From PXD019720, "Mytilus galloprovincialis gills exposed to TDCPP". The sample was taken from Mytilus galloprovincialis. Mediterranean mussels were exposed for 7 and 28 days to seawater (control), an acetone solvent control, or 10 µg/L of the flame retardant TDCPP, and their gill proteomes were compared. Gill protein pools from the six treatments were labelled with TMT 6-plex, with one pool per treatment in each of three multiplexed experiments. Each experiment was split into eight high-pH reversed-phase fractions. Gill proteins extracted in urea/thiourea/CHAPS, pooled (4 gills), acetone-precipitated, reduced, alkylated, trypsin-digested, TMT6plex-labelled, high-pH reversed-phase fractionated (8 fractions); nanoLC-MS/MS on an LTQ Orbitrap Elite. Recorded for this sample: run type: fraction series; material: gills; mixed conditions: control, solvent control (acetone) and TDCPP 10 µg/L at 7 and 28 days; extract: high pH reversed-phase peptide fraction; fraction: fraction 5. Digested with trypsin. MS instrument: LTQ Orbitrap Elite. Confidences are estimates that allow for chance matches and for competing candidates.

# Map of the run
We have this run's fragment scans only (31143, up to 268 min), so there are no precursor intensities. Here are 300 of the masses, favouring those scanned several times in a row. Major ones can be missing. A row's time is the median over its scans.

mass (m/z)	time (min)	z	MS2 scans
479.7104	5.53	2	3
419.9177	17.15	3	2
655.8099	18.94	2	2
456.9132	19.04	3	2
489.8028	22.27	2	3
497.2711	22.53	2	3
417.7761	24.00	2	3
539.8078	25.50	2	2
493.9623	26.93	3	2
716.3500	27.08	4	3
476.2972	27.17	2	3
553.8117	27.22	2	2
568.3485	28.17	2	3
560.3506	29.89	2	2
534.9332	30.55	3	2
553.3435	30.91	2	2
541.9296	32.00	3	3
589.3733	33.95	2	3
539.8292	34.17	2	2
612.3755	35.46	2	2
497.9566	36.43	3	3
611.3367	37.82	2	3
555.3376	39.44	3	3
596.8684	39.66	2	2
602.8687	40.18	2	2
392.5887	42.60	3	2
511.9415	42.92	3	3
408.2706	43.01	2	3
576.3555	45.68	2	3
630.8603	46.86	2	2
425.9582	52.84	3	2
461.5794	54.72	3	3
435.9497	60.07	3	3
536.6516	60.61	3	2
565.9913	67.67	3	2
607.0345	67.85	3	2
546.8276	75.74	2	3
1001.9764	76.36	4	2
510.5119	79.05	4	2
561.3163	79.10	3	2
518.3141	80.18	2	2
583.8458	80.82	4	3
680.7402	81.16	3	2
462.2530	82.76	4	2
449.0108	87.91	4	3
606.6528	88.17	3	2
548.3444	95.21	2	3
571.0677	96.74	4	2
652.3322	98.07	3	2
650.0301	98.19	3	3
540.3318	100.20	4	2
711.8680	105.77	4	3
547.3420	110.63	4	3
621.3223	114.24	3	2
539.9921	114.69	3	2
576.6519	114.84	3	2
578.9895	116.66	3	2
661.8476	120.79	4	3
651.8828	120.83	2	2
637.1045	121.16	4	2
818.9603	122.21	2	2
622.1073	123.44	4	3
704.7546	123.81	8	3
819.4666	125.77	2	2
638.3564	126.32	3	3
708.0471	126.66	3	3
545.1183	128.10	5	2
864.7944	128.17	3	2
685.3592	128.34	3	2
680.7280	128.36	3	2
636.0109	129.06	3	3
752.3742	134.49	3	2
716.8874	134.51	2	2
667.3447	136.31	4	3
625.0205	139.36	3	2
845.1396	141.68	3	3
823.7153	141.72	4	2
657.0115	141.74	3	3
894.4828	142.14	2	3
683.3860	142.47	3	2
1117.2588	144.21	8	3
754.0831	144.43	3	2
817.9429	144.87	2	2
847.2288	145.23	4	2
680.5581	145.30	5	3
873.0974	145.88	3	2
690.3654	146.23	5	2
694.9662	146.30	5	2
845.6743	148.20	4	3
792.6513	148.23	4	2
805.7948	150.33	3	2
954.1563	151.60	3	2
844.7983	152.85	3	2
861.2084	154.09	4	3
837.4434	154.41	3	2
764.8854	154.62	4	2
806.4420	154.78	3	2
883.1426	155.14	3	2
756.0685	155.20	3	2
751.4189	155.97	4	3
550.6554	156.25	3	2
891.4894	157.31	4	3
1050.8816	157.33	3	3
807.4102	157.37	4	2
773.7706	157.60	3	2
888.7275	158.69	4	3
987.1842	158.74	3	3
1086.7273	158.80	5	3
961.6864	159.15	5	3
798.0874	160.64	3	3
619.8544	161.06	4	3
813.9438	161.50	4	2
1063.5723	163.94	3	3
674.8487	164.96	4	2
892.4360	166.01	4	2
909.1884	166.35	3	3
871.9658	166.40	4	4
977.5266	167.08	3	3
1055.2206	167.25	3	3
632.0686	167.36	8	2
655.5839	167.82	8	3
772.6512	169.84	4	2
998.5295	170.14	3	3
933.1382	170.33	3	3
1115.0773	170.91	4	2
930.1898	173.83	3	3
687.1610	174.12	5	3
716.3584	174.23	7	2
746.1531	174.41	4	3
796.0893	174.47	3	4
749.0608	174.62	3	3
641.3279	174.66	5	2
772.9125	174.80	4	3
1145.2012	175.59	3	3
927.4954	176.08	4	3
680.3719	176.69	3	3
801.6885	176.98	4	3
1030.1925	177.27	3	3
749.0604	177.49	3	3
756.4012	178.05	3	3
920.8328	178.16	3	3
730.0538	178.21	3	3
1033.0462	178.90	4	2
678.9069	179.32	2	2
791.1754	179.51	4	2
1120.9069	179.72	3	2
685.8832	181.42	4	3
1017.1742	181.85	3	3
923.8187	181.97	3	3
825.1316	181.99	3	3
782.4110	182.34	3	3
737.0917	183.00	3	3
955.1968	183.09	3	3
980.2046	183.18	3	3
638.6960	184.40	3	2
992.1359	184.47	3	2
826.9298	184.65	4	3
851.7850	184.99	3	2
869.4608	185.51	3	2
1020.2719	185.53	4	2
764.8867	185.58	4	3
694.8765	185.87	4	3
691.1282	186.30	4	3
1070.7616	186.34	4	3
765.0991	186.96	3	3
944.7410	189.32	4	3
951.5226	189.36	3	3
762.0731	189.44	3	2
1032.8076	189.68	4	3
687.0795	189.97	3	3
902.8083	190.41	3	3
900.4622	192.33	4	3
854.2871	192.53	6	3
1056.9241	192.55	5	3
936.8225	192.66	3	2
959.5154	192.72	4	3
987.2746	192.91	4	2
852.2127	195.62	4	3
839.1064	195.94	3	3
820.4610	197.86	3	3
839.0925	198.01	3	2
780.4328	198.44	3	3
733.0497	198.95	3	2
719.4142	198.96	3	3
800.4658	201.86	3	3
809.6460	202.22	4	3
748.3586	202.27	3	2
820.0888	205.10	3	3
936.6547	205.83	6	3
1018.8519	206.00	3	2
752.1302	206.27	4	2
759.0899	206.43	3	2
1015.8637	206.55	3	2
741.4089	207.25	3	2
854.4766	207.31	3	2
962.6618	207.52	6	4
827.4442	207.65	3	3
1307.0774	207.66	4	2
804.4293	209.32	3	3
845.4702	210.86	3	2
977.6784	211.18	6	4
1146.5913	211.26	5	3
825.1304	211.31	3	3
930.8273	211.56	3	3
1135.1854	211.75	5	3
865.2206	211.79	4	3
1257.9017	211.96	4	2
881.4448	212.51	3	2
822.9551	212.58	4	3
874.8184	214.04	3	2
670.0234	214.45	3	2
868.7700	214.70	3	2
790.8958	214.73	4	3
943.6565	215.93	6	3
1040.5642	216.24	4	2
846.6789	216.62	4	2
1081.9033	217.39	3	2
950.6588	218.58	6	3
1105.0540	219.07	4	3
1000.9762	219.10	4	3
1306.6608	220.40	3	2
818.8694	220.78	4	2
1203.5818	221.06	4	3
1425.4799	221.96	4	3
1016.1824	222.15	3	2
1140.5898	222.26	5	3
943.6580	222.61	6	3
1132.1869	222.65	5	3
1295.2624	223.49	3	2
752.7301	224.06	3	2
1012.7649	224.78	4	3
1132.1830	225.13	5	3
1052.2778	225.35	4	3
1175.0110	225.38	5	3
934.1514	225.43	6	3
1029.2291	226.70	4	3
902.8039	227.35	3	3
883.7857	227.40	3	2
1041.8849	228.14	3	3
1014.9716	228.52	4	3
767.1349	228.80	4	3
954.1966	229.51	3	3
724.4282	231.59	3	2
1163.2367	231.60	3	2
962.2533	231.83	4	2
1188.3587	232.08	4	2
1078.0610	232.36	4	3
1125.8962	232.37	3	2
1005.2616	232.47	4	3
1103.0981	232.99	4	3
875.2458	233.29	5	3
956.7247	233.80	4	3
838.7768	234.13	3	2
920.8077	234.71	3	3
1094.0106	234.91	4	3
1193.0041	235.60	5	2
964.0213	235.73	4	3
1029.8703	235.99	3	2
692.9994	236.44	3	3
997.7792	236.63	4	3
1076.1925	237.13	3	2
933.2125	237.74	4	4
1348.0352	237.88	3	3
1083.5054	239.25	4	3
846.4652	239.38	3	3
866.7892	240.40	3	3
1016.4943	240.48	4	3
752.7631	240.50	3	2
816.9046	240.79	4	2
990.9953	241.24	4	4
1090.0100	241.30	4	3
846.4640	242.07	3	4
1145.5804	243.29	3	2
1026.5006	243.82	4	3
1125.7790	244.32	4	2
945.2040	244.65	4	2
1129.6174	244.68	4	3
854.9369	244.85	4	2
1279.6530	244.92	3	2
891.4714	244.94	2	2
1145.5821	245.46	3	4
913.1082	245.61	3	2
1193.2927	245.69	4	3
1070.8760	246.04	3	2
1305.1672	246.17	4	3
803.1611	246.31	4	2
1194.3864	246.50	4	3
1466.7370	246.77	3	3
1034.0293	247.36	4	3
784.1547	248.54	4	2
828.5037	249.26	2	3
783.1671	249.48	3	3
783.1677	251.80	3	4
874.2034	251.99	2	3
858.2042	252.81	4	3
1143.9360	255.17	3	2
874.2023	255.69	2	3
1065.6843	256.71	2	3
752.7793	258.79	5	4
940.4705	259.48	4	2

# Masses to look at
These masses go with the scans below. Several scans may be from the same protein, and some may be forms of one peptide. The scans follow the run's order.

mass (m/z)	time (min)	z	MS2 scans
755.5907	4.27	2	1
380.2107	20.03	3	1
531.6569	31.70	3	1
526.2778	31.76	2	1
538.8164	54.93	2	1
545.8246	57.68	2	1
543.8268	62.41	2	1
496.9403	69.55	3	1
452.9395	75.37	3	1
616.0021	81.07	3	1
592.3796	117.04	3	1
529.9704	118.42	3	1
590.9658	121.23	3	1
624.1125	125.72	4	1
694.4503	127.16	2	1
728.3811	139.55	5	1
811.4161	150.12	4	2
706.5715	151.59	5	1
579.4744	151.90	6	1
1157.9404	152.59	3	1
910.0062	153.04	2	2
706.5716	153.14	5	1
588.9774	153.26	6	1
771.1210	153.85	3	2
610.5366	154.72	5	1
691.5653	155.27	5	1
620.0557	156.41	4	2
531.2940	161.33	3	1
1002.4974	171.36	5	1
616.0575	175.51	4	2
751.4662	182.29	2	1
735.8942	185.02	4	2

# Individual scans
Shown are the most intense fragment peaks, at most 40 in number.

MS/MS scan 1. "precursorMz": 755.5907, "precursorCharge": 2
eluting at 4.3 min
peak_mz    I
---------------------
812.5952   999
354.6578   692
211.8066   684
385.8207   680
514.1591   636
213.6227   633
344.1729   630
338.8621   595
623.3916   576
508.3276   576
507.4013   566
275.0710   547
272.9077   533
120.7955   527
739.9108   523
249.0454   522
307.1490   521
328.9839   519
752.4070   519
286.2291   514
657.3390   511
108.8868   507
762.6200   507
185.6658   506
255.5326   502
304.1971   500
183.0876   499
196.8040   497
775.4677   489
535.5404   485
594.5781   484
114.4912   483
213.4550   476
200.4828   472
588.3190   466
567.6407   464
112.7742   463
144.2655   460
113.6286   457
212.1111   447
Identified fragments: -
Top candidate: unidentified

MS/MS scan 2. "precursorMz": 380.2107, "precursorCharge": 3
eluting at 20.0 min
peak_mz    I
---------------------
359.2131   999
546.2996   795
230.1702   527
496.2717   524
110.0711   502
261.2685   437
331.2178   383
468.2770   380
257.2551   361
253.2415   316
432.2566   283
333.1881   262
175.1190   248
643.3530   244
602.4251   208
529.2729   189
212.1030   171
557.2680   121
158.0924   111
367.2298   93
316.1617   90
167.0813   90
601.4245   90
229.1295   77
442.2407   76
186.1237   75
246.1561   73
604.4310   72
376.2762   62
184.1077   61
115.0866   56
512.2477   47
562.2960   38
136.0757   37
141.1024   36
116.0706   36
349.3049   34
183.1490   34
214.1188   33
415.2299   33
Identified fragments: 175.1190 [y1], 246.1561 [y2], 333.1881 [y3], 432.2566 [y4], 546.2996 [y5], 643.3530 [y6], 359.2131 [b1], 496.2717 [b2], 158.0924 [y1-NH3], 229.1295 [y2-NH3], 316.1617 [y3-NH3], 415.2299 [y4-NH3], 529.2729 [y5-NH3], 331.2178 [a1], 468.2770 [a2], 184.1077 [internal PN-CO], 186.1237 [internal NV-CO], 212.1030 [internal PN], 214.1188 [internal NV], 110.0711 [immonium H], 230.1702 [whole tag]
Top candidate: [+229.1629]-EHPNVSAR
Assignment confidence: 0.99
Not ruled out: none in contention
Protein: RNA helicase (MGAL_10B000957, A0A8B6EXN2)

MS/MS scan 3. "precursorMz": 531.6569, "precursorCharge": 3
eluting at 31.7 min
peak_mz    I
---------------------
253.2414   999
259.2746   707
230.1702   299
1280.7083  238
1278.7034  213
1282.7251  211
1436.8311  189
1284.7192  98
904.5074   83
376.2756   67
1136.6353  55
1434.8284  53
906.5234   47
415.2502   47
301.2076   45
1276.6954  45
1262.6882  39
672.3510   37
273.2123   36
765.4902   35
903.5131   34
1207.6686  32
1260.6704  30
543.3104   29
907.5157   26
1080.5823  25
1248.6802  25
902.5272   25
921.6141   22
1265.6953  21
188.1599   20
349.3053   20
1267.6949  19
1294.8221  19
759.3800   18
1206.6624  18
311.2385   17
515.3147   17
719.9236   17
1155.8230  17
Identified fragments: 376.2756 [y1], 921.6141 [y4], 301.2076 [b1], 415.2502 [b2], 543.3104 [b3], 672.3510 [b4], 759.3800 [b5], 273.2123 [a1], 515.3147 [a3], 230.1702 [whole tag]
Top candidate: [+229.1629]-ANQESTK[+229.1629]K[+229.1629]
Assignment confidence: 0.90
Not ruled out: none in contention
Protein: protein-glutamine gamma-glutamyltransferase (MGAL_10B019005, A0A8B6HHP6)

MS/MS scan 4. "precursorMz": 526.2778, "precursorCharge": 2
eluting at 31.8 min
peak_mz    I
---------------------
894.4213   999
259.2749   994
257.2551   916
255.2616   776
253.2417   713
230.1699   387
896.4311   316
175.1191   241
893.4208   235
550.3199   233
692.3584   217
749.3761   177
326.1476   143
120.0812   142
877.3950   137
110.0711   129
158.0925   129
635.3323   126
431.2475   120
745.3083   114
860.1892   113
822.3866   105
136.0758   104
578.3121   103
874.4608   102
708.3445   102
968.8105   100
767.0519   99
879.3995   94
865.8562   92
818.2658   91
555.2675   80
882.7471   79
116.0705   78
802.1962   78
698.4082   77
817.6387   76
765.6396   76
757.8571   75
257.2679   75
Identified fragments: 175.1191 [y1], 708.3445 [y7], 431.2475 [b3], 578.3121 [b4], 635.3323 [b5], 692.3584 [b6], 749.3761 [b7], 158.0925 [y1-NH3], 550.3199 [a4], 120.0812 [immonium F], 230.1699 [whole tag]
Top candidate: [+229.1629]-GGSFGGGQR
Assignment confidence: 0.90
Not ruled out: none in contention
Protein: RNA helicase (MGAL_10B000957, A0A8B6EXN2)

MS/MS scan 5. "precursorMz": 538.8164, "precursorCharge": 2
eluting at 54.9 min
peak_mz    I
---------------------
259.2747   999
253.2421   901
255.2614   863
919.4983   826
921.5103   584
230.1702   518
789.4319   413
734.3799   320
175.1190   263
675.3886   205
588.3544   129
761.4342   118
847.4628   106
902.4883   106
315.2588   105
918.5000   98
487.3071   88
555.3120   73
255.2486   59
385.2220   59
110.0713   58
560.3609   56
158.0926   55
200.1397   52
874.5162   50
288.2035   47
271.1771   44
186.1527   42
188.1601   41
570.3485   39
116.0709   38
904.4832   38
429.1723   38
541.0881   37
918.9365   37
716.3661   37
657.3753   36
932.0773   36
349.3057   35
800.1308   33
Identified fragments: 175.1190 [y1], 288.2035 [y2], 734.3799 [y7], 487.3071 [b3], 588.3544 [b4], 675.3886 [b5], 789.4319 [b6], 158.0926 [y1-NH3], 271.1771 [y2-NH3], 385.2220 [y3-NH3], 716.3661 [y7-H2O], 570.3485 [b4-H2O], 657.3753 [b5-H2O], 315.2588 [a1], 560.3609 [a4], 761.4342 [a6], 230.1702 [whole tag]
Top candidate: [+229.1629]-IGSTSNIR
Assignment confidence: 0.99
Not ruled out: none in contention
Protein: protein-glutamine gamma-glutamyltransferase (MGAL_10B019005, A0A8B6HHP6)

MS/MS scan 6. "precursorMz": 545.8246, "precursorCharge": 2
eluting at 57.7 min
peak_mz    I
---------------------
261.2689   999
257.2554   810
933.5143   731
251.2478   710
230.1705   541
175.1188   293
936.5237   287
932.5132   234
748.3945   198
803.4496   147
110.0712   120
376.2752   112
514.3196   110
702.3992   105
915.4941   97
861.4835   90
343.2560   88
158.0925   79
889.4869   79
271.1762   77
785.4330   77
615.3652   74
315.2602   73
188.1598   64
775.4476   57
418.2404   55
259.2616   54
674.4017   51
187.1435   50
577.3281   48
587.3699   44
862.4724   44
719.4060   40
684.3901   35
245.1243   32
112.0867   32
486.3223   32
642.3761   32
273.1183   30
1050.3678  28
Identified fragments: 175.1188 [y1], 577.3281 [y5], 748.3945 [y7], 343.2560 [b1], 514.3196 [b3], 615.3652 [b4], 702.3992 [b5], 803.4496 [b6], 158.0925 [y1-NH3], 271.1762 [y2-NH3], 684.3901 [b5-H2O], 785.4330 [b6-H2O], 315.2602 [a1], 486.3223 [a3], 587.3699 [a4], 674.4017 [a5], 775.4476 [a6], 273.1183 [internal GNT], 112.0867 [immonium R-NH3], 230.1705 [whole tag]
Top candidate: [+229.1629]-IGNTSTIR
Assignment confidence: 0.99
Not ruled out: none in contention
Protein: a variant or close relative of protein-glutamine gamma-glutamyltransferase (MGAL_10B019005, A0A8B6HHP6)

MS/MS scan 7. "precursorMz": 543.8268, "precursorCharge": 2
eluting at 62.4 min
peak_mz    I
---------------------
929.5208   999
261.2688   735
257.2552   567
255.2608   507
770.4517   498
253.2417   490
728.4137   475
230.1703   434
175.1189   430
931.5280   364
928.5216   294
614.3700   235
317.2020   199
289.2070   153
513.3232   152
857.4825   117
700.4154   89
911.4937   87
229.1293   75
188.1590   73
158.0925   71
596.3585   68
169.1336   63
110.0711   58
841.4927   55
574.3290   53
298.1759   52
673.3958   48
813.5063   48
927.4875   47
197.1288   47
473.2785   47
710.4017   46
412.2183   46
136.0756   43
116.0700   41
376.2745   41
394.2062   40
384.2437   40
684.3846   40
Identified fragments: 175.1189 [y1], 473.2785 [y4], 574.3290 [y5], 673.3958 [y6], 770.4517 [y7], 317.2020 [b1], 513.3232 [b3], 614.3700 [b4], 728.4137 [b5], 841.4927 [b6], 158.0925 [y1-NH3], 229.1293 [y2-NH3], 596.3585 [b4-H2O], 710.4017 [b5-H2O], 289.2070 [a1], 700.4154 [a5], 813.5063 [a6], 298.1759 [internal PVT], 412.2183 [internal PVTN], 230.1703 [whole tag]
Top candidate: [+229.1629]-SPVTNIAR
Assignment confidence: 0.99
Not ruled out: none in contention
Protein: AP-2 complex subunit mu-1 (MGAL_10B056133, A0A8B6FEC1)

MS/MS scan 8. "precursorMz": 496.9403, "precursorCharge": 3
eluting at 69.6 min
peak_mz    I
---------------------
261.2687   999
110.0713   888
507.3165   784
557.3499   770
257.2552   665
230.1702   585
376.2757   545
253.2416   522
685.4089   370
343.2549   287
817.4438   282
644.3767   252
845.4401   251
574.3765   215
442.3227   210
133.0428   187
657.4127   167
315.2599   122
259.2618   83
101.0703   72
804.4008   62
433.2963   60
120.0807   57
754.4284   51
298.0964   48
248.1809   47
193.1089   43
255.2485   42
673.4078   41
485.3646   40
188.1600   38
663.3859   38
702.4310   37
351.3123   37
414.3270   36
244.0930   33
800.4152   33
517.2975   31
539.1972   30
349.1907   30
Identified fragments: 376.2757 [y1], 507.3165 [y2], 644.3767 [y3], 804.4008 [y4], 343.2549 [b1], 442.3227 [b2], 557.3499 [b3], 685.4089 [b4], 845.4401 [b5], 315.2599 [a1], 414.3270 [a2], 657.4127 [a4], 817.4438 [a5], 244.0930 [internal DQ], 298.0964 [internal C[+57.0215]H], 101.0703 [immonium Q], 110.0713 [immonium H], 133.0428 [immonium C(cam)], 230.1702 [whole tag]
Top candidate: [+229.1629]-LVDQC[+57.0215]HMK[+229.1629]
Assignment confidence: 0.99
Not ruled out: none in contention
Protein: protein-glutamine gamma-glutamyltransferase (MGAL_10B019005, A0A8B6HHP6)

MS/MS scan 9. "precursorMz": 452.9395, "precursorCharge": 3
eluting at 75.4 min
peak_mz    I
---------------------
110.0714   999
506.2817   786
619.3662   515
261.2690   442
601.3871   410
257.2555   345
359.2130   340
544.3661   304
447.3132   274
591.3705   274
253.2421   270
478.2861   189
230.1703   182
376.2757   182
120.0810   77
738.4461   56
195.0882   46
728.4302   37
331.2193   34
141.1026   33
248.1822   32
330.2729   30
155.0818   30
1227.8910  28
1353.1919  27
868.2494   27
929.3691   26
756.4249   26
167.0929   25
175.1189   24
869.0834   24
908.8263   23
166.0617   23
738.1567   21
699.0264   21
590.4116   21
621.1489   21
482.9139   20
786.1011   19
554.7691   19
Identified fragments: 376.2757 [y1], 447.3132 [y2], 544.3661 [y3], 601.3871 [y4], 738.4461 [y5], 359.2130 [b1], 506.2817 [b2], 619.3662 [b3], 756.4249 [b4], 331.2193 [a1], 478.2861 [a2], 591.3705 [a3], 728.4302 [a4], 155.0818 [internal GP], 167.0929 [internal HG-CO], 195.0882 [internal HG], 110.0714 [immonium H], 120.0810 [immonium F], 230.1703 [whole tag]
Top candidate: [+229.1629]-EFIHGPAK[+229.1629]
Assignment confidence: 0.99
Not ruled out: none in contention
Protein: Protein arginine N-methyltransferase (A0A126Q9B4)

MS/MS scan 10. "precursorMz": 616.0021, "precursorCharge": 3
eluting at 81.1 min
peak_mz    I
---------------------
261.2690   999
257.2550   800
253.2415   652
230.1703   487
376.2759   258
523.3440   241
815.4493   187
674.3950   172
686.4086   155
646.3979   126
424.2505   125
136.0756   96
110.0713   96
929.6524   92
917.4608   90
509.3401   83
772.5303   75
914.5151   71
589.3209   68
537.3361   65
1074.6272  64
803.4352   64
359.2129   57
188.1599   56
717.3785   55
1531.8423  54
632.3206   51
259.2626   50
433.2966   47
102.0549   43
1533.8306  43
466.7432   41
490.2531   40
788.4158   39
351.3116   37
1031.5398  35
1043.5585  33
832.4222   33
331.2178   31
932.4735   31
Identified fragments: 376.2759 [y1], 523.3440 [y2], 686.4086 [y3], 815.4493 [y4], 914.5151 [y5], 1043.5585 [y6], 424.2505 [b1], 537.3361 [b2], 674.3950 [b3], 803.4352 [b4], 932.4735 [b5], 466.7432 [b5++], 1031.5398 [b6], 509.3401 [a2], 646.3979 [a3], 102.0549 [immonium E], 110.0713 [immonium H], 136.0756 [immonium Y], 230.1703 [whole tag]
Top candidate: [+229.1629]-H[+57.0215]LHEEVEYFK[+229.1629]
Assignment confidence: 0.90
Not ruled out: none in contention
Protein: Putative C1q domain containing protein MgC1q6 (MgC1q6, F0V443)

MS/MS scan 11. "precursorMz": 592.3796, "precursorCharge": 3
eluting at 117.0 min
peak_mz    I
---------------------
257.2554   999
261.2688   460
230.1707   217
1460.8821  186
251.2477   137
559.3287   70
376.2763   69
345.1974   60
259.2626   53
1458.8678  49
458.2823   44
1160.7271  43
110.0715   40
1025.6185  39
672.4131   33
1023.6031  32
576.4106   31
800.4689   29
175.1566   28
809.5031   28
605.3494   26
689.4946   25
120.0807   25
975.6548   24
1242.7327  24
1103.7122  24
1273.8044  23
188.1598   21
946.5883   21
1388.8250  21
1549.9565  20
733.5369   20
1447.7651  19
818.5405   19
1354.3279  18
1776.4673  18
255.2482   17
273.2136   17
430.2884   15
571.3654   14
Identified fragments: 376.2763 [y1], 733.5369 [y2], 1103.7122 [y5], 430.2884 [b2], 559.3287 [b3], 672.4131 [b4], 230.1707 [whole tag]
Top candidate: [+229.1629]-LSEIEQLK[+229.1629]K[+229.1629]
Assignment confidence: 0.65
Not ruled out: [+229.1629]-ISELK[+229.1629]EQIK[+229.1629] - 0.15; anything else - 0.20
Protein: HECT domain-containing protein (MGAL_10B029757, A0A8B6FTC3), if the peptide is right

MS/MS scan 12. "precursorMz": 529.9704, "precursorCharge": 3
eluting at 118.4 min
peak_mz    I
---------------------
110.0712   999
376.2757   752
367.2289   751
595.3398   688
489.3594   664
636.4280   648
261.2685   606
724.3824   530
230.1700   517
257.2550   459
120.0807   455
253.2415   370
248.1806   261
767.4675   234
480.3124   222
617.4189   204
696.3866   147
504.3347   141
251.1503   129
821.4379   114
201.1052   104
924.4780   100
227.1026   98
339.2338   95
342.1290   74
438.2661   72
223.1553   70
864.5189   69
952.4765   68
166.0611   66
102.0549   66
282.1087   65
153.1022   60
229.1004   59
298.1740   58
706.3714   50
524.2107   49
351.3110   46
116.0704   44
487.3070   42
Identified fragments: 376.2757 [y1], 489.3594 [y2], 636.4280 [y3], 767.4675 [y4], 864.5189 [y5], 367.2289 [b1], 480.3124 [b2], 595.3398 [b3], 298.1740 [b3++], 724.3824 [b4], 821.4379 [b5], 952.4765 [b6], 706.3714 [b4-H2O], 339.2338 [a1], 696.3866 [a4], 924.4780 [a6], 201.1052 [internal PM-CO], 227.1026 [internal EP], 229.1004 [internal PM], 342.1290 [internal DEP], 102.0549 [immonium E], 110.0712 [immonium H], 120.0807 [immonium F], 230.1700 [whole tag]
Top candidate: [+229.1629]-HIDEPMFLK[+229.1629]
Assignment confidence: 0.99
Not ruled out: none in contention
Protein: Malic enzyme (MGAL_10B040490, A0A8B6DP52)

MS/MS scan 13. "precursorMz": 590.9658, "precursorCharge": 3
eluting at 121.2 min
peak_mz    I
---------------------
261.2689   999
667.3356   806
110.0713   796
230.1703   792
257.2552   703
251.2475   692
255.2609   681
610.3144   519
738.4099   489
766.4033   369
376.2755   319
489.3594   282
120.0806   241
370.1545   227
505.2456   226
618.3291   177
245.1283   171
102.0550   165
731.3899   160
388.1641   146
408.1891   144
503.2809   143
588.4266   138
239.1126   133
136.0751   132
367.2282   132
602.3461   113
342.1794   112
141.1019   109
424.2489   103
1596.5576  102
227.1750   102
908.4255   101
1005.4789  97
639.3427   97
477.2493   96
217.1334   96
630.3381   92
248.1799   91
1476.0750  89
Identified fragments: 388.1641 [y3], 908.4255 [y7], 1005.4789 [y8], 367.2282 [b1], 424.2489 [b2], 610.3144 [b4], 667.3356 [b5], 766.4033 [b6], 370.1545 [y3-H2O], 639.3427 [a5], 738.4099 [a6], 342.1794 [internal PPF], 408.1891 [internal PFY], 505.2456 [internal PPFY], 618.3291 [internal PPFYI], 110.0713 [immonium H], 120.0806 [immonium F], 136.0751 [immonium Y], 230.1703 [whole tag]
Top candidate: [+229.1629]-HGADGVPPFYIHTM
Assignment confidence: 0.99
Not ruled out: none in contention
Protein: Putative C1q domain containing protein MgC1q6 (MgC1q6, F0V443)

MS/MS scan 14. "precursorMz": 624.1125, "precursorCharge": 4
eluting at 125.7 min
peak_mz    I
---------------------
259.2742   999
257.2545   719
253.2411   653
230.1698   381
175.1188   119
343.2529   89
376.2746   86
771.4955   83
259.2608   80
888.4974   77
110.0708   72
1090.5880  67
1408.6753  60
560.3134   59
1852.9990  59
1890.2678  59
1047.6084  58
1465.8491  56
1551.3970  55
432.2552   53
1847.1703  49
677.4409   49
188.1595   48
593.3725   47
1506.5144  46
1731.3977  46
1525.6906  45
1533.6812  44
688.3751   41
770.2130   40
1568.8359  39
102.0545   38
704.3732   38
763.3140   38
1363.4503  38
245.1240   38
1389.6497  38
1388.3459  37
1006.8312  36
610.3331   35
Identified fragments: 175.1188 [y1], 432.2552 [y4], 560.3134 [y5], 688.3751 [y6], 343.2529 [b1], 245.1240 [y2-NH3], 102.0545 [immonium E], 230.1698 [whole tag]
Top candidate: [+229.1629]-LLK[+229.1629]DFEEDK[+229.1629]QQAVSR
Assignment confidence: 0.90
Not ruled out: none in contention
Protein: ZMYND11 (MGAL_10B028876, A0A8B6BFZ3)

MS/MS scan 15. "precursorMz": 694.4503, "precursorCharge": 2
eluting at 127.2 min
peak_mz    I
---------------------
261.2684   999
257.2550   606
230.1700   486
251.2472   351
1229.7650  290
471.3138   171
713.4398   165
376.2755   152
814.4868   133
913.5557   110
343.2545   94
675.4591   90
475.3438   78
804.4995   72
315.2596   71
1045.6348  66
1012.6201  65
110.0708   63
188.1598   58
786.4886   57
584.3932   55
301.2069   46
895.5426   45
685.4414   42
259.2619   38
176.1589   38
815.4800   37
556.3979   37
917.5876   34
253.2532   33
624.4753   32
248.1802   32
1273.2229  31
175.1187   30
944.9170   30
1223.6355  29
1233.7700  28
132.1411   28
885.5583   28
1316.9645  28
Identified fragments: 376.2755 [y1], 475.3438 [y2], 675.4591 [y4], 804.4995 [y5], 917.5876 [y6], 1045.6348 [y7], 343.2545 [b1], 471.3138 [b2], 584.3932 [b3], 713.4398 [b4], 814.4868 [b5], 913.5557 [b6], 1012.6201 [b7], 786.4886 [y5-H2O], 895.5426 [b6-H2O], 315.2596 [a1], 556.3979 [a3], 885.5583 [a6], 685.4414 [parent-H2O++], 230.1700 [whole tag]
Top candidate: [+229.1629]-LQIETVVK[+229.1629]
Assignment confidence: 0.99
Not ruled out: none in contention
Protein: a variant or close relative of protein-glutamine gamma-glutamyltransferase (MGAL_10B019005, A0A8B6HHP6)

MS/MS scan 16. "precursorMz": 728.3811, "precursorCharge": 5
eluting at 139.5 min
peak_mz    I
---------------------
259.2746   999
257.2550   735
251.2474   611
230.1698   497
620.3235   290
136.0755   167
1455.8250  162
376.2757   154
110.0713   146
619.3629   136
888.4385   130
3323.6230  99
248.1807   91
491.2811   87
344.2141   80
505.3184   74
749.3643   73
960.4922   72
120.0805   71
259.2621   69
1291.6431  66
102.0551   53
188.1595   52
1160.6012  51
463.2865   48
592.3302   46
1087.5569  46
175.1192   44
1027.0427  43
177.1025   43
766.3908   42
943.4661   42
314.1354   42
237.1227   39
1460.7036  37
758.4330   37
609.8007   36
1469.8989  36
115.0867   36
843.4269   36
Identified fragments: 376.2757 [y1], 505.3184 [y2], 619.3629 [y3], 344.2141 [b1], 491.2811 [b2], 620.3235 [b3], 749.3643 [b4], 609.8007 [b8++], 758.4330 [y4-NH3], 960.4922 [y6-NH3], 1160.6012 [y8-NH3], 1291.6431 [y9-NH3], 888.4385 [b5-NH3], 463.2865 [a2], 592.3302 [a3], 314.1354 [internal PTD], 102.0551 [immonium E], 120.0805 [immonium F], 136.0755 [immonium Y], 230.1698 [whole tag]
Top candidate: [+229.1629]-NFEERPTDVDK[+229.1629]YTYLMSLSDRNEK[+229.1629]
Assignment confidence: 0.90
Not ruled out: none in contention
Protein: Malic enzyme (MGAL_10B040490, A0A8B6DP52)

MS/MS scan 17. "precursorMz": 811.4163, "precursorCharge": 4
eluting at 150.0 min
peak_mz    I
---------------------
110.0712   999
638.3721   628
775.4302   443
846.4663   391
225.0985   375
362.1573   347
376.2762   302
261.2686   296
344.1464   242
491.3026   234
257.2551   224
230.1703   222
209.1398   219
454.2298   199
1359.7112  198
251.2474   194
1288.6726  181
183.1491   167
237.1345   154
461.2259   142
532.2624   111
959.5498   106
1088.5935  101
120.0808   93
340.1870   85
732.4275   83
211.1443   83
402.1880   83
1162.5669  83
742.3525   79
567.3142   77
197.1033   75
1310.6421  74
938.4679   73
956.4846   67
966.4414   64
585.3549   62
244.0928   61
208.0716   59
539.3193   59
Identified fragments: 376.2762 [y1], 491.3026 [y2], 638.3721 [y3], 775.4302 [y4], 846.4663 [y5], 959.5498 [y6], 1088.5935 [y7], 1288.6726 [y9], 1359.7112 [y10], 225.0985 [b2], 362.1573 [b3], 461.2259 [b4], 532.2624 [b5], 966.4414 [b9], 344.1464 [b3-H2O], 1162.5669 [b11-H2O], 197.1033 [a2], 183.1491 [internal PI-CO], 209.1398 [internal HV-CO], 211.1443 [internal PI], 237.1345 [internal HV], 244.0928 [internal EN], 340.1870 [internal PIE], 454.2298 [internal PIEN], 567.3142 [internal PIENI], 110.0712 [immonium H], 120.0808 [immonium F], 230.1703 [whole tag]
Top candidate: SHHVAFSAELTHPIENIAAEEIAHFDK[+229.1629]
Assignment confidence: 0.99
Not ruled out: none in contention
Protein: Putative C1q domain containing protein MgC1q6 (MgC1q6, F0V443)

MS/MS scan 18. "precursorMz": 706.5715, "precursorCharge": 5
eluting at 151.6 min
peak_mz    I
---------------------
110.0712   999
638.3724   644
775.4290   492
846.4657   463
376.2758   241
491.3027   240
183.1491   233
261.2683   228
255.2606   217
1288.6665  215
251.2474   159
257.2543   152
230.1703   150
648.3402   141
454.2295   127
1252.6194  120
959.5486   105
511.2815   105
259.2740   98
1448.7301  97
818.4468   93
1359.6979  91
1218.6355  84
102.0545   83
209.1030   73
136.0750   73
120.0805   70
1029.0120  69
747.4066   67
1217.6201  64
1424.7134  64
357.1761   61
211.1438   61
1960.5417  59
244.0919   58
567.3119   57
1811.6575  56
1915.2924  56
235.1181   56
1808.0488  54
Against scan 17, the neutral mass is about 286.19 Da heavier. Recurring here: that scan's y1, y2, y3, y4, y5, y6, y9 and y10. Moved by the same mass: scan 17's b2 to 511.2815, b3 to 648.3402, b4 to 747.4066, b5 to 818.4468, b9 to 1252.6194.
Identified fragments: 376.2758 [y1], 491.3027 [y2], 638.3724 [y3], 775.4290 [y4], 846.4657 [y5], 959.5486 [y6], 1217.6201 [y8], 1288.6665 [y9], 1359.6979 [y10], 511.2815 [b2], 648.3402 [b3], 747.4066 [b4], 818.4468 [b5], 1252.6194 [b9], 1029.0120 [b16++], 1448.7301 [b11-H2O], 183.1491 [internal PI-CO], 209.1030 [internal AH], 211.1438 [internal PI], 235.1181 [internal HP], 244.0919 [internal EN], 357.1761 [internal IEN], 454.2295 [internal PIEN], 567.3119 [internal PIENI], 102.0545 [immonium E], 110.0712 [immonium H], 120.0805 [immonium F], 230.1703 [whole tag]
Top candidate: [+229.1629]-SH[+57.0215]HVAFSAELTHPIENIAAEEIAHFDK[+229.1629]
Assignment confidence: 0.70
Not ruled out: anything else - 0.30
Protein: Putative C1q domain containing protein MgC1q6 (MgC1q6, F0V443), if the peptide is right

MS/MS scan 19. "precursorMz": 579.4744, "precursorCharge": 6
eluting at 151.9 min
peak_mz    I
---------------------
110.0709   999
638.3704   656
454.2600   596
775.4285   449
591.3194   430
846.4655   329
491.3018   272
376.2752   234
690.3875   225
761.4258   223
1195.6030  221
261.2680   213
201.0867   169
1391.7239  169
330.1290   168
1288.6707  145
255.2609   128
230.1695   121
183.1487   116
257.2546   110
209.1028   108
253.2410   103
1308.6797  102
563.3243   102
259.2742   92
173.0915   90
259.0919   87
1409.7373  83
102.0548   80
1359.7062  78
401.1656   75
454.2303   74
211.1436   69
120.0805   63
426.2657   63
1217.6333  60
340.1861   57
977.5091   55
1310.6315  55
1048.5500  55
Against scan 17, this peptide measures about 229.17 Da heavier. Shared peaks include scan 17's y1, y2, y3, y4, y5, y9 and y10. Moved by the same mass: that scan's b2 to 454.2600, b3 to 591.3194, b4 to 690.3875, b5 to 761.4258, b9 to 1195.6030.
Identified fragments: 376.2752 [y1], 491.3018 [y2], 638.3704 [y3], 775.4285 [y4], 846.4655 [y5], 1217.6333 [y8], 1288.6707 [y9], 1359.7062 [y10], 1391.7239 [y23++], 454.2600 [b2], 591.3194 [b3], 690.3875 [b4], 761.4258 [b5], 1195.6030 [b9], 1308.6797 [b10], 1409.7373 [b11], 977.5091 [b7-H2O], 1048.5500 [b8-H2O], 426.2657 [a2], 563.3243 [a3], 173.0915 [internal AE-CO], 183.1487 [internal PI-CO], 201.0867 [internal AE], 209.1028 [internal AH], 211.1436 [internal PI], 259.0919 [internal EE], 330.1290 [internal AEE], 340.1861 [internal PIE], 401.1656 [internal AAEE], 454.2303 [internal PIEN], 102.0548 [immonium E], 110.0709 [immonium H], 120.0805 [immonium F], 230.1695 [whole tag]
Top candidate: [+229.1629]-SHHVAFSAELTHPIENIAAEEIAHFDK[+229.1629]
Assignment confidence: 0.99
Not ruled out: none in contention
Protein: Putative C1q domain containing protein MgC1q6 (MgC1q6, F0V443)

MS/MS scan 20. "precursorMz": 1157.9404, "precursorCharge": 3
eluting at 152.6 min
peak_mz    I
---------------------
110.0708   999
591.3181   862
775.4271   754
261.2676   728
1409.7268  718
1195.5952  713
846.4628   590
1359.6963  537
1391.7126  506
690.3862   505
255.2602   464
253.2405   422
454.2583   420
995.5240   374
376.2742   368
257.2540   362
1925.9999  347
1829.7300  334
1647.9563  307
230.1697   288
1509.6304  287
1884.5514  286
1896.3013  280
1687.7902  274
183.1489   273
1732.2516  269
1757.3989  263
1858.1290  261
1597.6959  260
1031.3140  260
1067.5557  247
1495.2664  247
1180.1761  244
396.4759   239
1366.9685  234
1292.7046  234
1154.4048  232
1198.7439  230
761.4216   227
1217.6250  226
Same neutral mass as scan 19, at another charge. Recurring here: scan 19's b9, b11, y1, y4, y5, y8, y10 and y23++.
Identified fragments: 376.2742 [y1], 775.4271 [y4], 846.4628 [y5], 1217.6250 [y8], 1359.6963 [y10], 1925.9999 [y15], 1391.7126 [y23++], 454.2583 [b2], 591.3181 [b3], 690.3862 [b4], 761.4216 [b5], 995.5240 [b7], 1195.5952 [b9], 1409.7268 [b11], 110.0708 [immonium H], 230.1697 [whole tag]
Top candidate: [+229.1629]-SHHVAFSAELTHPIENIAAEEIAHFDK[+229.1629]
Assignment confidence: 0.99
Not ruled out: none in contention
Protein: Putative C1q domain containing protein MgC1q6 (MgC1q6, F0V443)

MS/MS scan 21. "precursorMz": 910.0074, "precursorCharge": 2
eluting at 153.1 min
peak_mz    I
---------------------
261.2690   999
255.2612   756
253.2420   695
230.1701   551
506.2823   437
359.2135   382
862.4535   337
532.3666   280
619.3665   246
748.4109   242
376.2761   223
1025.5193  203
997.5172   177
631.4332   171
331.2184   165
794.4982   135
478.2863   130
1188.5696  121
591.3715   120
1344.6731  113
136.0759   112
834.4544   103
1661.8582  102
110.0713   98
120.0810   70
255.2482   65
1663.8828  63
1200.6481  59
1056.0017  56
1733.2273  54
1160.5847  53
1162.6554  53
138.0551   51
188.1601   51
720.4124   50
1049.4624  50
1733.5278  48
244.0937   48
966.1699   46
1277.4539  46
Identified fragments: 376.2761 [y1], 532.3666 [y3], 631.4332 [y4], 794.4982 [y5], 1200.6481 [y8], 359.2135 [b1], 506.2823 [b2], 619.3665 [b3], 748.4109 [b4], 862.4535 [b5], 1025.5193 [b6], 1188.5696 [b7], 1344.6731 [b9], 331.2184 [a1], 478.2863 [a2], 591.3715 [a3], 720.4124 [a4], 834.4544 [a5], 997.5172 [a6], 1160.5847 [a7], 244.0937 [internal EN], 120.0810 [immonium F], 136.0759 [immonium Y], 230.1701 [whole tag]
Top candidate: [+229.1629]-EFIENYYVGVK[+229.1629]
Assignment confidence: 0.99
Not ruled out: none in contention
Protein: NADH dehydrogenase [ubiquinone] 1 alpha subcomplex subunit 2 (MGAL_10B011234, A0A8B6D4K7)

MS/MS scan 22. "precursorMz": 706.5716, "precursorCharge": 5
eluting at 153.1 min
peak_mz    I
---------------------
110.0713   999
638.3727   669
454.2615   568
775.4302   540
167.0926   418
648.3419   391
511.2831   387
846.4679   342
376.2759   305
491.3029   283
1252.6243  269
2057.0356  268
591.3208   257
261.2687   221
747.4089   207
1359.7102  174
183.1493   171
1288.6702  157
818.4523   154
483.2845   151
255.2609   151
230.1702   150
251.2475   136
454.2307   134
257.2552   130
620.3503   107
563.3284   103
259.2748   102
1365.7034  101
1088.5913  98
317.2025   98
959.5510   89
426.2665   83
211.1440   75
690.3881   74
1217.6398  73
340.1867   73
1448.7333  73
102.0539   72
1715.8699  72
Identified fragments: 376.2759 [y1], 491.3029 [y2], 638.3727 [y3], 775.4302 [y4], 846.4679 [y5], 959.5510 [y6], 1088.5913 [y7], 1217.6398 [y8], 1288.6702 [y9], 1359.7102 [y10], 1715.8699 [y13], 317.2025 [b1], 511.2831 [b2], 648.3419 [b3], 747.4089 [b4], 818.4523 [b5], 1252.6243 [b9], 1365.7034 [b10], 2057.0356 [b16], 483.2845 [a2], 620.3503 [a3], 183.1493 [internal PI-CO], 211.1440 [internal PI], 340.1867 [internal PIE], 454.2307 [internal PIEN], 102.0539 [immonium E], 110.0713 [immonium H], 230.1702 [whole tag]
Top candidate: [+229.1629]-SH[+57.0215]HVAFSAELTHPIENIAAEEIAHFDK[+229.1629]
Assignment confidence: 0.35
Not ruled out: [+229.1629]-SHH[+57.0215]VAFSAELTHPIENIAAEEIAHFDK[+229.1629] - 0.35; anything else - 0.30
Protein: Putative C1q domain containing protein MgC1q6 (MgC1q6, F0V443), if the peptide is right

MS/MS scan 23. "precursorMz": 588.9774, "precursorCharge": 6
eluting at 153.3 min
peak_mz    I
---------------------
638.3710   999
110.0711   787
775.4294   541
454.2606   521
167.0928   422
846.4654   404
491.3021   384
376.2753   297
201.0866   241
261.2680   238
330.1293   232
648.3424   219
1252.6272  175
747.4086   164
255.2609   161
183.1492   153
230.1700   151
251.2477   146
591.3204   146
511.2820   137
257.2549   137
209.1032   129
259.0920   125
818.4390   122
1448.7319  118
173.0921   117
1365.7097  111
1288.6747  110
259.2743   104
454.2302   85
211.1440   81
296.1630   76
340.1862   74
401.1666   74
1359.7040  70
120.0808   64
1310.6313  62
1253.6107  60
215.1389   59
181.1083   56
Identified fragments: -
Top candidate: no reliable match

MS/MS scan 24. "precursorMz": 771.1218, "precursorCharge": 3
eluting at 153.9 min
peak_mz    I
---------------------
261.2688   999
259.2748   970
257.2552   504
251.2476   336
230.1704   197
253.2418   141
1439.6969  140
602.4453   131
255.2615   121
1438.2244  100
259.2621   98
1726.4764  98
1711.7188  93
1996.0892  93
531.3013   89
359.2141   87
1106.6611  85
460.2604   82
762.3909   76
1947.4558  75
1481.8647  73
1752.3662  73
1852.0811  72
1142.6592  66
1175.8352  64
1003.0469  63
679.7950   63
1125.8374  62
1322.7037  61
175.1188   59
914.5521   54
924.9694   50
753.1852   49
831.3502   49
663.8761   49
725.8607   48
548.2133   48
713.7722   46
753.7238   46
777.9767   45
Identified fragments: 602.4453 [y3], 1106.6611 [y7], 1852.0811 [y12], 359.2141 [b1], 460.2604 [b2], 531.3013 [b3], 230.1704 [whole tag]
Top candidate: [+229.1629]-ETAPYGK[+229.1629]DFEIILK[+229.1629]
Assignment confidence: 0.90
Not ruled out: none in contention
Protein: a variant or close relative of protein-glutamine gamma-glutamyltransferase (MGAL_10B019005, A0A8B6HHP6)

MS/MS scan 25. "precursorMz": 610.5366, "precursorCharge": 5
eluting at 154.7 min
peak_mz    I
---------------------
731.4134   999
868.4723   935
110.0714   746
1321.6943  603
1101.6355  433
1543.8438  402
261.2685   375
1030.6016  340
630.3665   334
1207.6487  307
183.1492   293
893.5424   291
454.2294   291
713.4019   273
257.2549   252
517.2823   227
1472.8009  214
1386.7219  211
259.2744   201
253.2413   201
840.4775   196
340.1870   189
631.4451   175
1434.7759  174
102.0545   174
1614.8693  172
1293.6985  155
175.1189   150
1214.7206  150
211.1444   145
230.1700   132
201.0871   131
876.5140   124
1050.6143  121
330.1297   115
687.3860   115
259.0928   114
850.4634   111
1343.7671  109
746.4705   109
Identified fragments: 175.1189 [y1], 631.4451 [y3], 746.4705 [y4], 893.5424 [y5], 1030.6016 [y6], 1101.6355 [y7], 1214.7206 [y8], 1343.7671 [y9], 1472.8009 [y10], 1543.8438 [y11], 1614.8693 [y12], 517.2823 [b3], 630.3665 [b4], 731.4134 [b5], 868.4723 [b6], 1207.6487 [b9], 1321.6943 [b10], 1434.7759 [b11], 876.5140 [y5-NH3], 713.4019 [b5-H2O], 850.4634 [b6-H2O], 840.4775 [a6], 1293.6985 [a10], 183.1492 [internal PI-CO], 201.0871 [internal AE], 211.1444 [internal PI], 259.0928 [internal EE], 330.1297 [internal AEE], 340.1870 [internal PIE], 454.2294 [internal PIEN], 102.0545 [immonium E], 110.0714 [immonium H], 230.1700 [whole tag]
Top candidate: [+229.1629]-SAELTHPIENIAAEEIAHFDK[+229.1629]VR
Assignment confidence: 0.99
Not ruled out: none in contention
Protein: Putative C1q domain containing protein MgC1q6 (MgC1q6, F0V443)

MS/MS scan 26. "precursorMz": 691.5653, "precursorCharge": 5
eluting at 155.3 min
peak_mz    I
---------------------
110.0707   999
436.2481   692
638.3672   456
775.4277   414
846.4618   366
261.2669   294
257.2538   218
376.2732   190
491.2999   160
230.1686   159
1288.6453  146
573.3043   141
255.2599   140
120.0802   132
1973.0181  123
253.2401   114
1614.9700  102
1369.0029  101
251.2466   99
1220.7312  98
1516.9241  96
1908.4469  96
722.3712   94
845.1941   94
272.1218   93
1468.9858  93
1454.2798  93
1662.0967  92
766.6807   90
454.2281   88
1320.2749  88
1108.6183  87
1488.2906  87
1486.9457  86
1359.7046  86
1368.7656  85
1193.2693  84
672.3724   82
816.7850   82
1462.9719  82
Identified fragments: 376.2732 [y1], 491.2999 [y2], 638.3672 [y3], 775.4277 [y4], 846.4618 [y5], 1359.7046 [y10], 436.2481 [b2], 573.3043 [b3], 672.3724 [b4], 272.1218 [internal AAE], 454.2281 [internal PIEN], 110.0707 [immonium H], 120.0802 [immonium F], 230.1686 [whole tag]
Top candidate: [+229.1629]-S[-18.0106]HHVAFSAELTHPIENIAAEEIAHFDK[+229.1629]
Assignment confidence: 0.40
Not ruled out: anything else - 0.60
Protein: Putative C1q domain containing protein MgC1q6 (MgC1q6, F0V443), if the peptide is right

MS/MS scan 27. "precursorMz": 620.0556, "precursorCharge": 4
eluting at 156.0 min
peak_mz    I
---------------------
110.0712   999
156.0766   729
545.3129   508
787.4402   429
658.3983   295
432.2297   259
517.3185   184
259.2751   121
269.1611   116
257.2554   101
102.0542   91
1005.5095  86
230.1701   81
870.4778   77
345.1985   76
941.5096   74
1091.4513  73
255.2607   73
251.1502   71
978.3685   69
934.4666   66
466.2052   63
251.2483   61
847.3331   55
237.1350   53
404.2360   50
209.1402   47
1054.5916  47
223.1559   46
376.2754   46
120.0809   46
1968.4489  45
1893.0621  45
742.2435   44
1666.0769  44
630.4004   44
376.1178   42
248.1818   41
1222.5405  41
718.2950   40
Identified fragments: 156.0766 [y1], 269.1611 [y2], 1222.5405 [y10], 345.1985 [b1], 432.2297 [b2], 545.3129 [b3], 658.3983 [b4], 787.4402 [b5], 934.4666 [b6], 1005.5095 [b7], 251.1502 [y2-H2O], 870.4778 [b6-CH4SO], 941.5096 [b7-CH4SO], 1054.5916 [b8-CH4SO], 404.2360 [a2], 517.3185 [a3], 630.4004 [a4], 209.1402 [internal HV-CO], 237.1350 [internal HV], 376.1178 [internal DEM], 466.2052 [internal HVND], 102.0542 [immonium E], 110.0712 [immonium H], 230.1701 [whole tag]
Top candidate: [+229.1629]-DSILEM[+15.9949]ALHVNDHDEMIIH
Assignment confidence: 0.98
Not ruled out: none in contention
Protein: Putative C1q domain containing protein MgC1q6 (MgC1q6, F0V443)

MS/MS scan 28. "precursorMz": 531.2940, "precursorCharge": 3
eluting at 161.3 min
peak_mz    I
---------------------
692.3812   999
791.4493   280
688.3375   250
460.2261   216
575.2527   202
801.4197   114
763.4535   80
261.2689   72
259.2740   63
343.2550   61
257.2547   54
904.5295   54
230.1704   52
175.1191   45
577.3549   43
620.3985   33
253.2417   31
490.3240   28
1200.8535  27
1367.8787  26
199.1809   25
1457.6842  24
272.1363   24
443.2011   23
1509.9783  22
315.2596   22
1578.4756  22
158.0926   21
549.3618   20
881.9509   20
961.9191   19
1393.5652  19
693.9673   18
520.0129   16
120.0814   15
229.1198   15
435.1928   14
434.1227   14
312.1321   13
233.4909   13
Identified fragments: 175.1191 [y1], 460.2261 [y4], 575.2527 [y5], 688.3375 [y6], 801.4197 [y7], 343.2550 [b1], 490.3240 [b2], 577.3549 [b3], 692.3812 [b4], 791.4493 [b5], 904.5295 [b6], 158.0926 [y1-NH3], 272.1363 [y2-NH3], 443.2011 [y4-NH3], 315.2596 [a1], 549.3618 [a3], 763.4535 [a5], 229.1198 [internal ID], 120.0814 [immonium F], 230.1704 [whole tag]
Top candidate: [+229.1629]-LFSDVLIDNGNR
Assignment confidence: 0.99
Not ruled out: none in contention
Protein: a variant or close relative of protein-glutamine gamma-glutamyltransferase (MGAL_10B019005, A0A8B6HHP6)

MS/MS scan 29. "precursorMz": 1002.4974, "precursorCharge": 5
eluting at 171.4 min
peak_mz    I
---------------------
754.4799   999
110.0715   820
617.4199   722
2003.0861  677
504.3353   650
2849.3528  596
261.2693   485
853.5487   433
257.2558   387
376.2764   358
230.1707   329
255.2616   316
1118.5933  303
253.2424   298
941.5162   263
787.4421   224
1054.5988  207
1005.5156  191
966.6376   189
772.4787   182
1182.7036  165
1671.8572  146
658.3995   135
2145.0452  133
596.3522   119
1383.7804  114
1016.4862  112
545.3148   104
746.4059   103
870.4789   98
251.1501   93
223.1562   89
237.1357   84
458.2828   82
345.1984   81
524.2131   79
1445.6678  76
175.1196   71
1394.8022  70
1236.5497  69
Relative to scan 27, the neutral mass is about 2531.26 Da heavier. Shared peaks include scan 27's b1, b3, b4, b5 and b7.
Identified fragments: 376.2764 [y1], 504.3353 [y2], 617.4199 [y3], 754.4799 [y4], 853.5487 [y5], 966.6376 [y6], 1182.7036 [y8], 1383.7804 [y10], 345.1984 [b1], 545.3148 [b3], 658.3995 [b4], 787.4421 [b5], 1005.5156 [b7], 1118.5933 [b8], 870.4789 [b6-CH4SO], 941.5162 [b7-CH4SO], 1054.5988 [b8-CH4SO], 2145.0452 [b17-CH4SO], 223.1562 [internal LH-CO], 237.1357 [internal HV], 251.1501 [internal LH], 110.0715 [immonium H], 230.1707 [whole tag]
Top candidate: [+229.1629]-DSILEM[+15.9949]ALHVNDHDEMIIHADAEHLELGC[+57.0215]ASNSEIVHLQK[+229.1629]
Assignment confidence: 0.90
Not ruled out: none in contention
Protein: Putative C1q domain containing protein MgC1q6 (MgC1q6, F0V443)

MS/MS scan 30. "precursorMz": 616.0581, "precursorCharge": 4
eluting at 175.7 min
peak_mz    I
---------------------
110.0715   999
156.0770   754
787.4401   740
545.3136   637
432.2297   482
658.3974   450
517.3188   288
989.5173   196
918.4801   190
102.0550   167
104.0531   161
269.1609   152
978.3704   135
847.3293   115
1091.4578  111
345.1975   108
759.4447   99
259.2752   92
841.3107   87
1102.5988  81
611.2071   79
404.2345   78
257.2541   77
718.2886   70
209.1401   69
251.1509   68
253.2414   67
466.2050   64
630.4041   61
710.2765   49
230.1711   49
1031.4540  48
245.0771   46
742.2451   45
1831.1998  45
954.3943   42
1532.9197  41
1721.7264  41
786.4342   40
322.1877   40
Against scan 27, the neutral mass is about 15.99 Da lighter. The peaks in common include that scan's b1, b2, b3, b4, b5, y1 and y2. Moved by the same mass: scan 27's b6 to 918.4801, b7 to 989.5173.
Identified fragments: 156.0770 [y1], 269.1609 [y2], 345.1975 [b1], 432.2297 [b2], 545.3136 [b3], 658.3974 [b4], 787.4401 [b5], 918.4801 [b6], 989.5173 [b7], 1102.5988 [b8], 251.1509 [y2-H2O], 404.2345 [a2], 517.3188 [a3], 630.4041 [a4], 759.4447 [a5], 245.0771 [internal DE], 322.1877 [internal ALH], 466.2050 [internal HVND], 102.0550 [immonium E], 104.0531 [immonium M], 110.0715 [immonium H], 230.1711 [whole tag]
Top candidate: [+229.1629]-DSILEMALHVNDHDEMIIH
Assignment confidence: 0.99
Not ruled out: none in contention
Protein: Putative C1q domain containing protein MgC1q6 (MgC1q6, F0V443)

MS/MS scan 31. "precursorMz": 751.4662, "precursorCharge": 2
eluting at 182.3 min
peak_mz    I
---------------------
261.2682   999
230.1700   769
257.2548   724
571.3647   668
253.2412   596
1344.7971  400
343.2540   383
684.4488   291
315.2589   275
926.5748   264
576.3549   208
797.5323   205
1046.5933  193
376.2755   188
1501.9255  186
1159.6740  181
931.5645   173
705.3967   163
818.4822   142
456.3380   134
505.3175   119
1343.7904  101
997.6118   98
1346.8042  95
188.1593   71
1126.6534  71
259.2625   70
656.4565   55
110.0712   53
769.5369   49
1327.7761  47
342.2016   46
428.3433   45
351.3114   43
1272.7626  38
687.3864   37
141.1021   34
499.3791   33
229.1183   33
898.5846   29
Identified fragments: 376.2755 [y1], 505.3175 [y2], 576.3549 [y3], 705.3967 [y4], 818.4822 [y5], 931.5645 [y6], 1046.5933 [y7], 1159.6740 [y8], 343.2540 [b1], 456.3380 [b2], 571.3647 [b3], 684.4488 [b4], 797.5323 [b5], 926.5748 [b6], 997.6118 [b7], 1126.6534 [b8], 687.3864 [y4-H2O], 315.2589 [a1], 428.3433 [a2], 656.4565 [a4], 769.5369 [a5], 898.5846 [a6], 1501.9255 [parent], 229.1183 [internal ID], 342.2016 [internal IDL], 230.1700 [whole tag]
Top candidate: [+229.1629]-LIDLLEAEK[+229.1629]
Assignment confidence: 0.99
Not ruled out: none in contention
Protein: RNA helicase (MGAL_10B000957, A0A8B6EXN2)

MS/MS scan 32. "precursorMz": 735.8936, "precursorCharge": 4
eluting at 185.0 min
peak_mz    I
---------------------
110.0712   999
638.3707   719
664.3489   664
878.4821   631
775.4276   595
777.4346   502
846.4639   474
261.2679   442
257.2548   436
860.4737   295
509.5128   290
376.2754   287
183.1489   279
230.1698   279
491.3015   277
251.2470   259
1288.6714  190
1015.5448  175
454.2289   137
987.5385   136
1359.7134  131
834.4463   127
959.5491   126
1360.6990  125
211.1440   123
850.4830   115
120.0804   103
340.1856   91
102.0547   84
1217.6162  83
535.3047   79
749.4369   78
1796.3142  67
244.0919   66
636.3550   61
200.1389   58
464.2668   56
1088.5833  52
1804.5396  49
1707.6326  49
Relative to scan 17, this peptide measures about 302.09 Da lighter. Recurring here: scan 17's y2, y3, y4, y5, y6, y7, y9 and y10. Moved by the same mass: that scan's b9 to 664.3489 (b4 here).
Identified fragments: 376.2754 [y1], 491.3015 [y2], 638.3707 [y3], 775.4276 [y4], 846.4639 [y5], 959.5491 [y6], 1088.5833 [y7], 1288.6714 [y9], 1359.7134 [y10], 464.2668 [b2], 535.3047 [b3], 664.3489 [b4], 777.4346 [b5], 878.4821 [b6], 1015.5448 [b7], 860.4737 [b6-H2O], 636.3550 [a4], 749.4369 [a5], 850.4830 [a6], 987.5385 [a7], 183.1489 [internal PI-CO], 211.1440 [internal PI], 244.0919 [internal EN], 340.1856 [internal PIE], 454.2289 [internal PIEN], 102.0547 [immonium E], 110.0712 [immonium H], 120.0804 [immonium F], 230.1698 [whole tag]
Top candidate: [+229.1629]-FSAELTHPIENIAAEEIAHFDK[+229.1629]
Assignment confidence: 0.99
Not ruled out: none in contention
Protein: Putative C1q domain containing protein MgC1q6 (MgC1q6, F0V443)

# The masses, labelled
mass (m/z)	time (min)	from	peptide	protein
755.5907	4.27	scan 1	unknown	-
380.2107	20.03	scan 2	[+229.1629]-EHPNVSAR	RNA helicase (A0A8B6EXN2)
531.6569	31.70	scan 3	[+229.1629]-ANQESTK[+229.1629]K[+229.1629]	protein-glutamine gamma-glutamyltransferase (A0A8B6HHP6)
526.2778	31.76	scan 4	[+229.1629]-GGSFGGGQR	RNA helicase (A0A8B6EXN2)
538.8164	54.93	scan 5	[+229.1629]-IGSTSNIR	protein-glutamine gamma-glutamyltransferase (A0A8B6HHP6)
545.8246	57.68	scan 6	[+229.1629]-IGNTSTIR	a variant or close relative of protein-glutamine gamma-glutamyltransferase (A0A8B6HHP6)
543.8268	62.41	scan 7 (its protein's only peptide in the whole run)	[+229.1629]-SPVTNIAR	AP-2 complex subunit mu-1 (A0A8B6FEC1) (rests on one peptide)
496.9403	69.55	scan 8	[+229.1629]-LVDQC[+57.0215]HMK[+229.1629]	protein-glutamine gamma-glutamyltransferase (A0A8B6HHP6)
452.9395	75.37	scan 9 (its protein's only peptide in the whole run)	[+229.1629]-EFIHGPAK[+229.1629]	Protein arginine N-methyltransferase (A0A126Q9B4) (rests on one peptide)
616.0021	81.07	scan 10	[+229.1629]-H[+57.0215]LHEEVEYFK[+229.1629]	MgC1q6
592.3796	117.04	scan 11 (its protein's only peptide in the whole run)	[+229.1629]-LSEIEQLK[+229.1629]K[+229.1629] (uncertain)	HECT domain-containing protein (A0A8B6FTC3), if the peptide is right (rests on one peptide)
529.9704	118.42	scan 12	[+229.1629]-HIDEPMFLK[+229.1629]	Malic enzyme (A0A8B6DP52)
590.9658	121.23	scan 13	[+229.1629]-HGADGVPPFYIHTM	MgC1q6
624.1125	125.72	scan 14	[+229.1629]-LLK[+229.1629]DFEEDK[+229.1629]QQAVSR	ZMYND11 (A0A8B6BFZ3)
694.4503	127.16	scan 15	[+229.1629]-LQIETVVK[+229.1629]	a variant or close relative of protein-glutamine gamma-glutamyltransferase (A0A8B6HHP6)
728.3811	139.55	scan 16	[+229.1629]-NFEERPTDVDK[+229.1629]YTYLMSLSDRNEK[+229.1629]	Malic enzyme (A0A8B6DP52)
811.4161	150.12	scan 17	SHHVAFSAELTHPIENIAAEEIAHFDK[+229.1629]	MgC1q6
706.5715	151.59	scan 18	[+229.1629]-SH[+57.0215]HVAFSAELTHPIENIAAEEIAHFDK[+229.1629] (uncertain)	MgC1q6, if the peptide is right
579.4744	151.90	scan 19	[+229.1629]-SHHVAFSAELTHPIENIAAEEIAHFDK[+229.1629]	MgC1q6
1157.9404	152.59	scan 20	[+229.1629]-SHHVAFSAELTHPIENIAAEEIAHFDK[+229.1629]	MgC1q6
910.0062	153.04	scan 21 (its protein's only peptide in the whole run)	[+229.1629]-EFIENYYVGVK[+229.1629]	NADH dehydrogenase [ubiquinone] 1 alpha subcomplex subunit 2 (A0A8B6D4K7) (rests on one peptide)
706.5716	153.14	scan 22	[+229.1629]-SH[+57.0215]HVAFSAELTHPIENIAAEEIAHFDK[+229.1629] (only a guess)	MgC1q6, if the peptide is right
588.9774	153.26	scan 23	unknown	-
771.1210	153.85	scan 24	[+229.1629]-ETAPYGK[+229.1629]DFEIILK[+229.1629]	a variant or close relative of protein-glutamine gamma-glutamyltransferase (A0A8B6HHP6)
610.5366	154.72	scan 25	[+229.1629]-SAELTHPIENIAAEEIAHFDK[+229.1629]VR	MgC1q6
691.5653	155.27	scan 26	[+229.1629]-S[-18.0106]HHVAFSAELTHPIENIAAEEIAHFDK[+229.1629] (only a guess)	MgC1q6, if the peptide is right
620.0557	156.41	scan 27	[+229.1629]-DSILEM[+15.9949]ALHVNDHDEMIIH	MgC1q6
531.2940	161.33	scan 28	[+229.1629]-LFSDVLIDNGNR	a variant or close relative of protein-glutamine gamma-glutamyltransferase (A0A8B6HHP6)
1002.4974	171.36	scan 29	[+229.1629]-DSILEM[+15.9949]ALHVNDHDEMIIHADAEHLELGC[+57.0215]ASNSEIVHLQK[+229.1629]	MgC1q6
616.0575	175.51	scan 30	[+229.1629]-DSILEMALHVNDHDEMIIH	MgC1q6
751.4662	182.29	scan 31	[+229.1629]-LIDLLEAEK[+229.1629]	RNA helicase (A0A8B6EXN2)
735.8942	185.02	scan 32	[+229.1629]-FSAELTHPIENIAAEEIAHFDK[+229.1629]	MgC1q6

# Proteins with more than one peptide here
- Scans 2, 4 and 31: 3 peptides of RNA helicase (MGAL_10B000957, A0A8B6EXN2). These scans cover residues 69-77, 107-114 and 274-282 of its 731 residues.
- Scans 3, 5, 6, 8, 15, 24 and 28: 7 peptides of protein-glutamine gamma-glutamyltransferase (MGAL_10B019005, A0A8B6HHP6) or of its close relatives.
- Scans 10, 13, 17, 19, 20, 25, 27, 29, 30 and 32: 7 peptides of Putative C1q domain containing protein MgC1q6 (MgC1q6, F0V443). These scans cover residues 90-128, 161-200 and 209-222 of its 231 residues. Scans 18, 22 and 26 may belong here too.
- Scans 12 and 16: 2 peptides of Malic enzyme (MGAL_10B040490, A0A8B6DP52). These scans cover residues 101-124 and 513-521 of its 608 residues.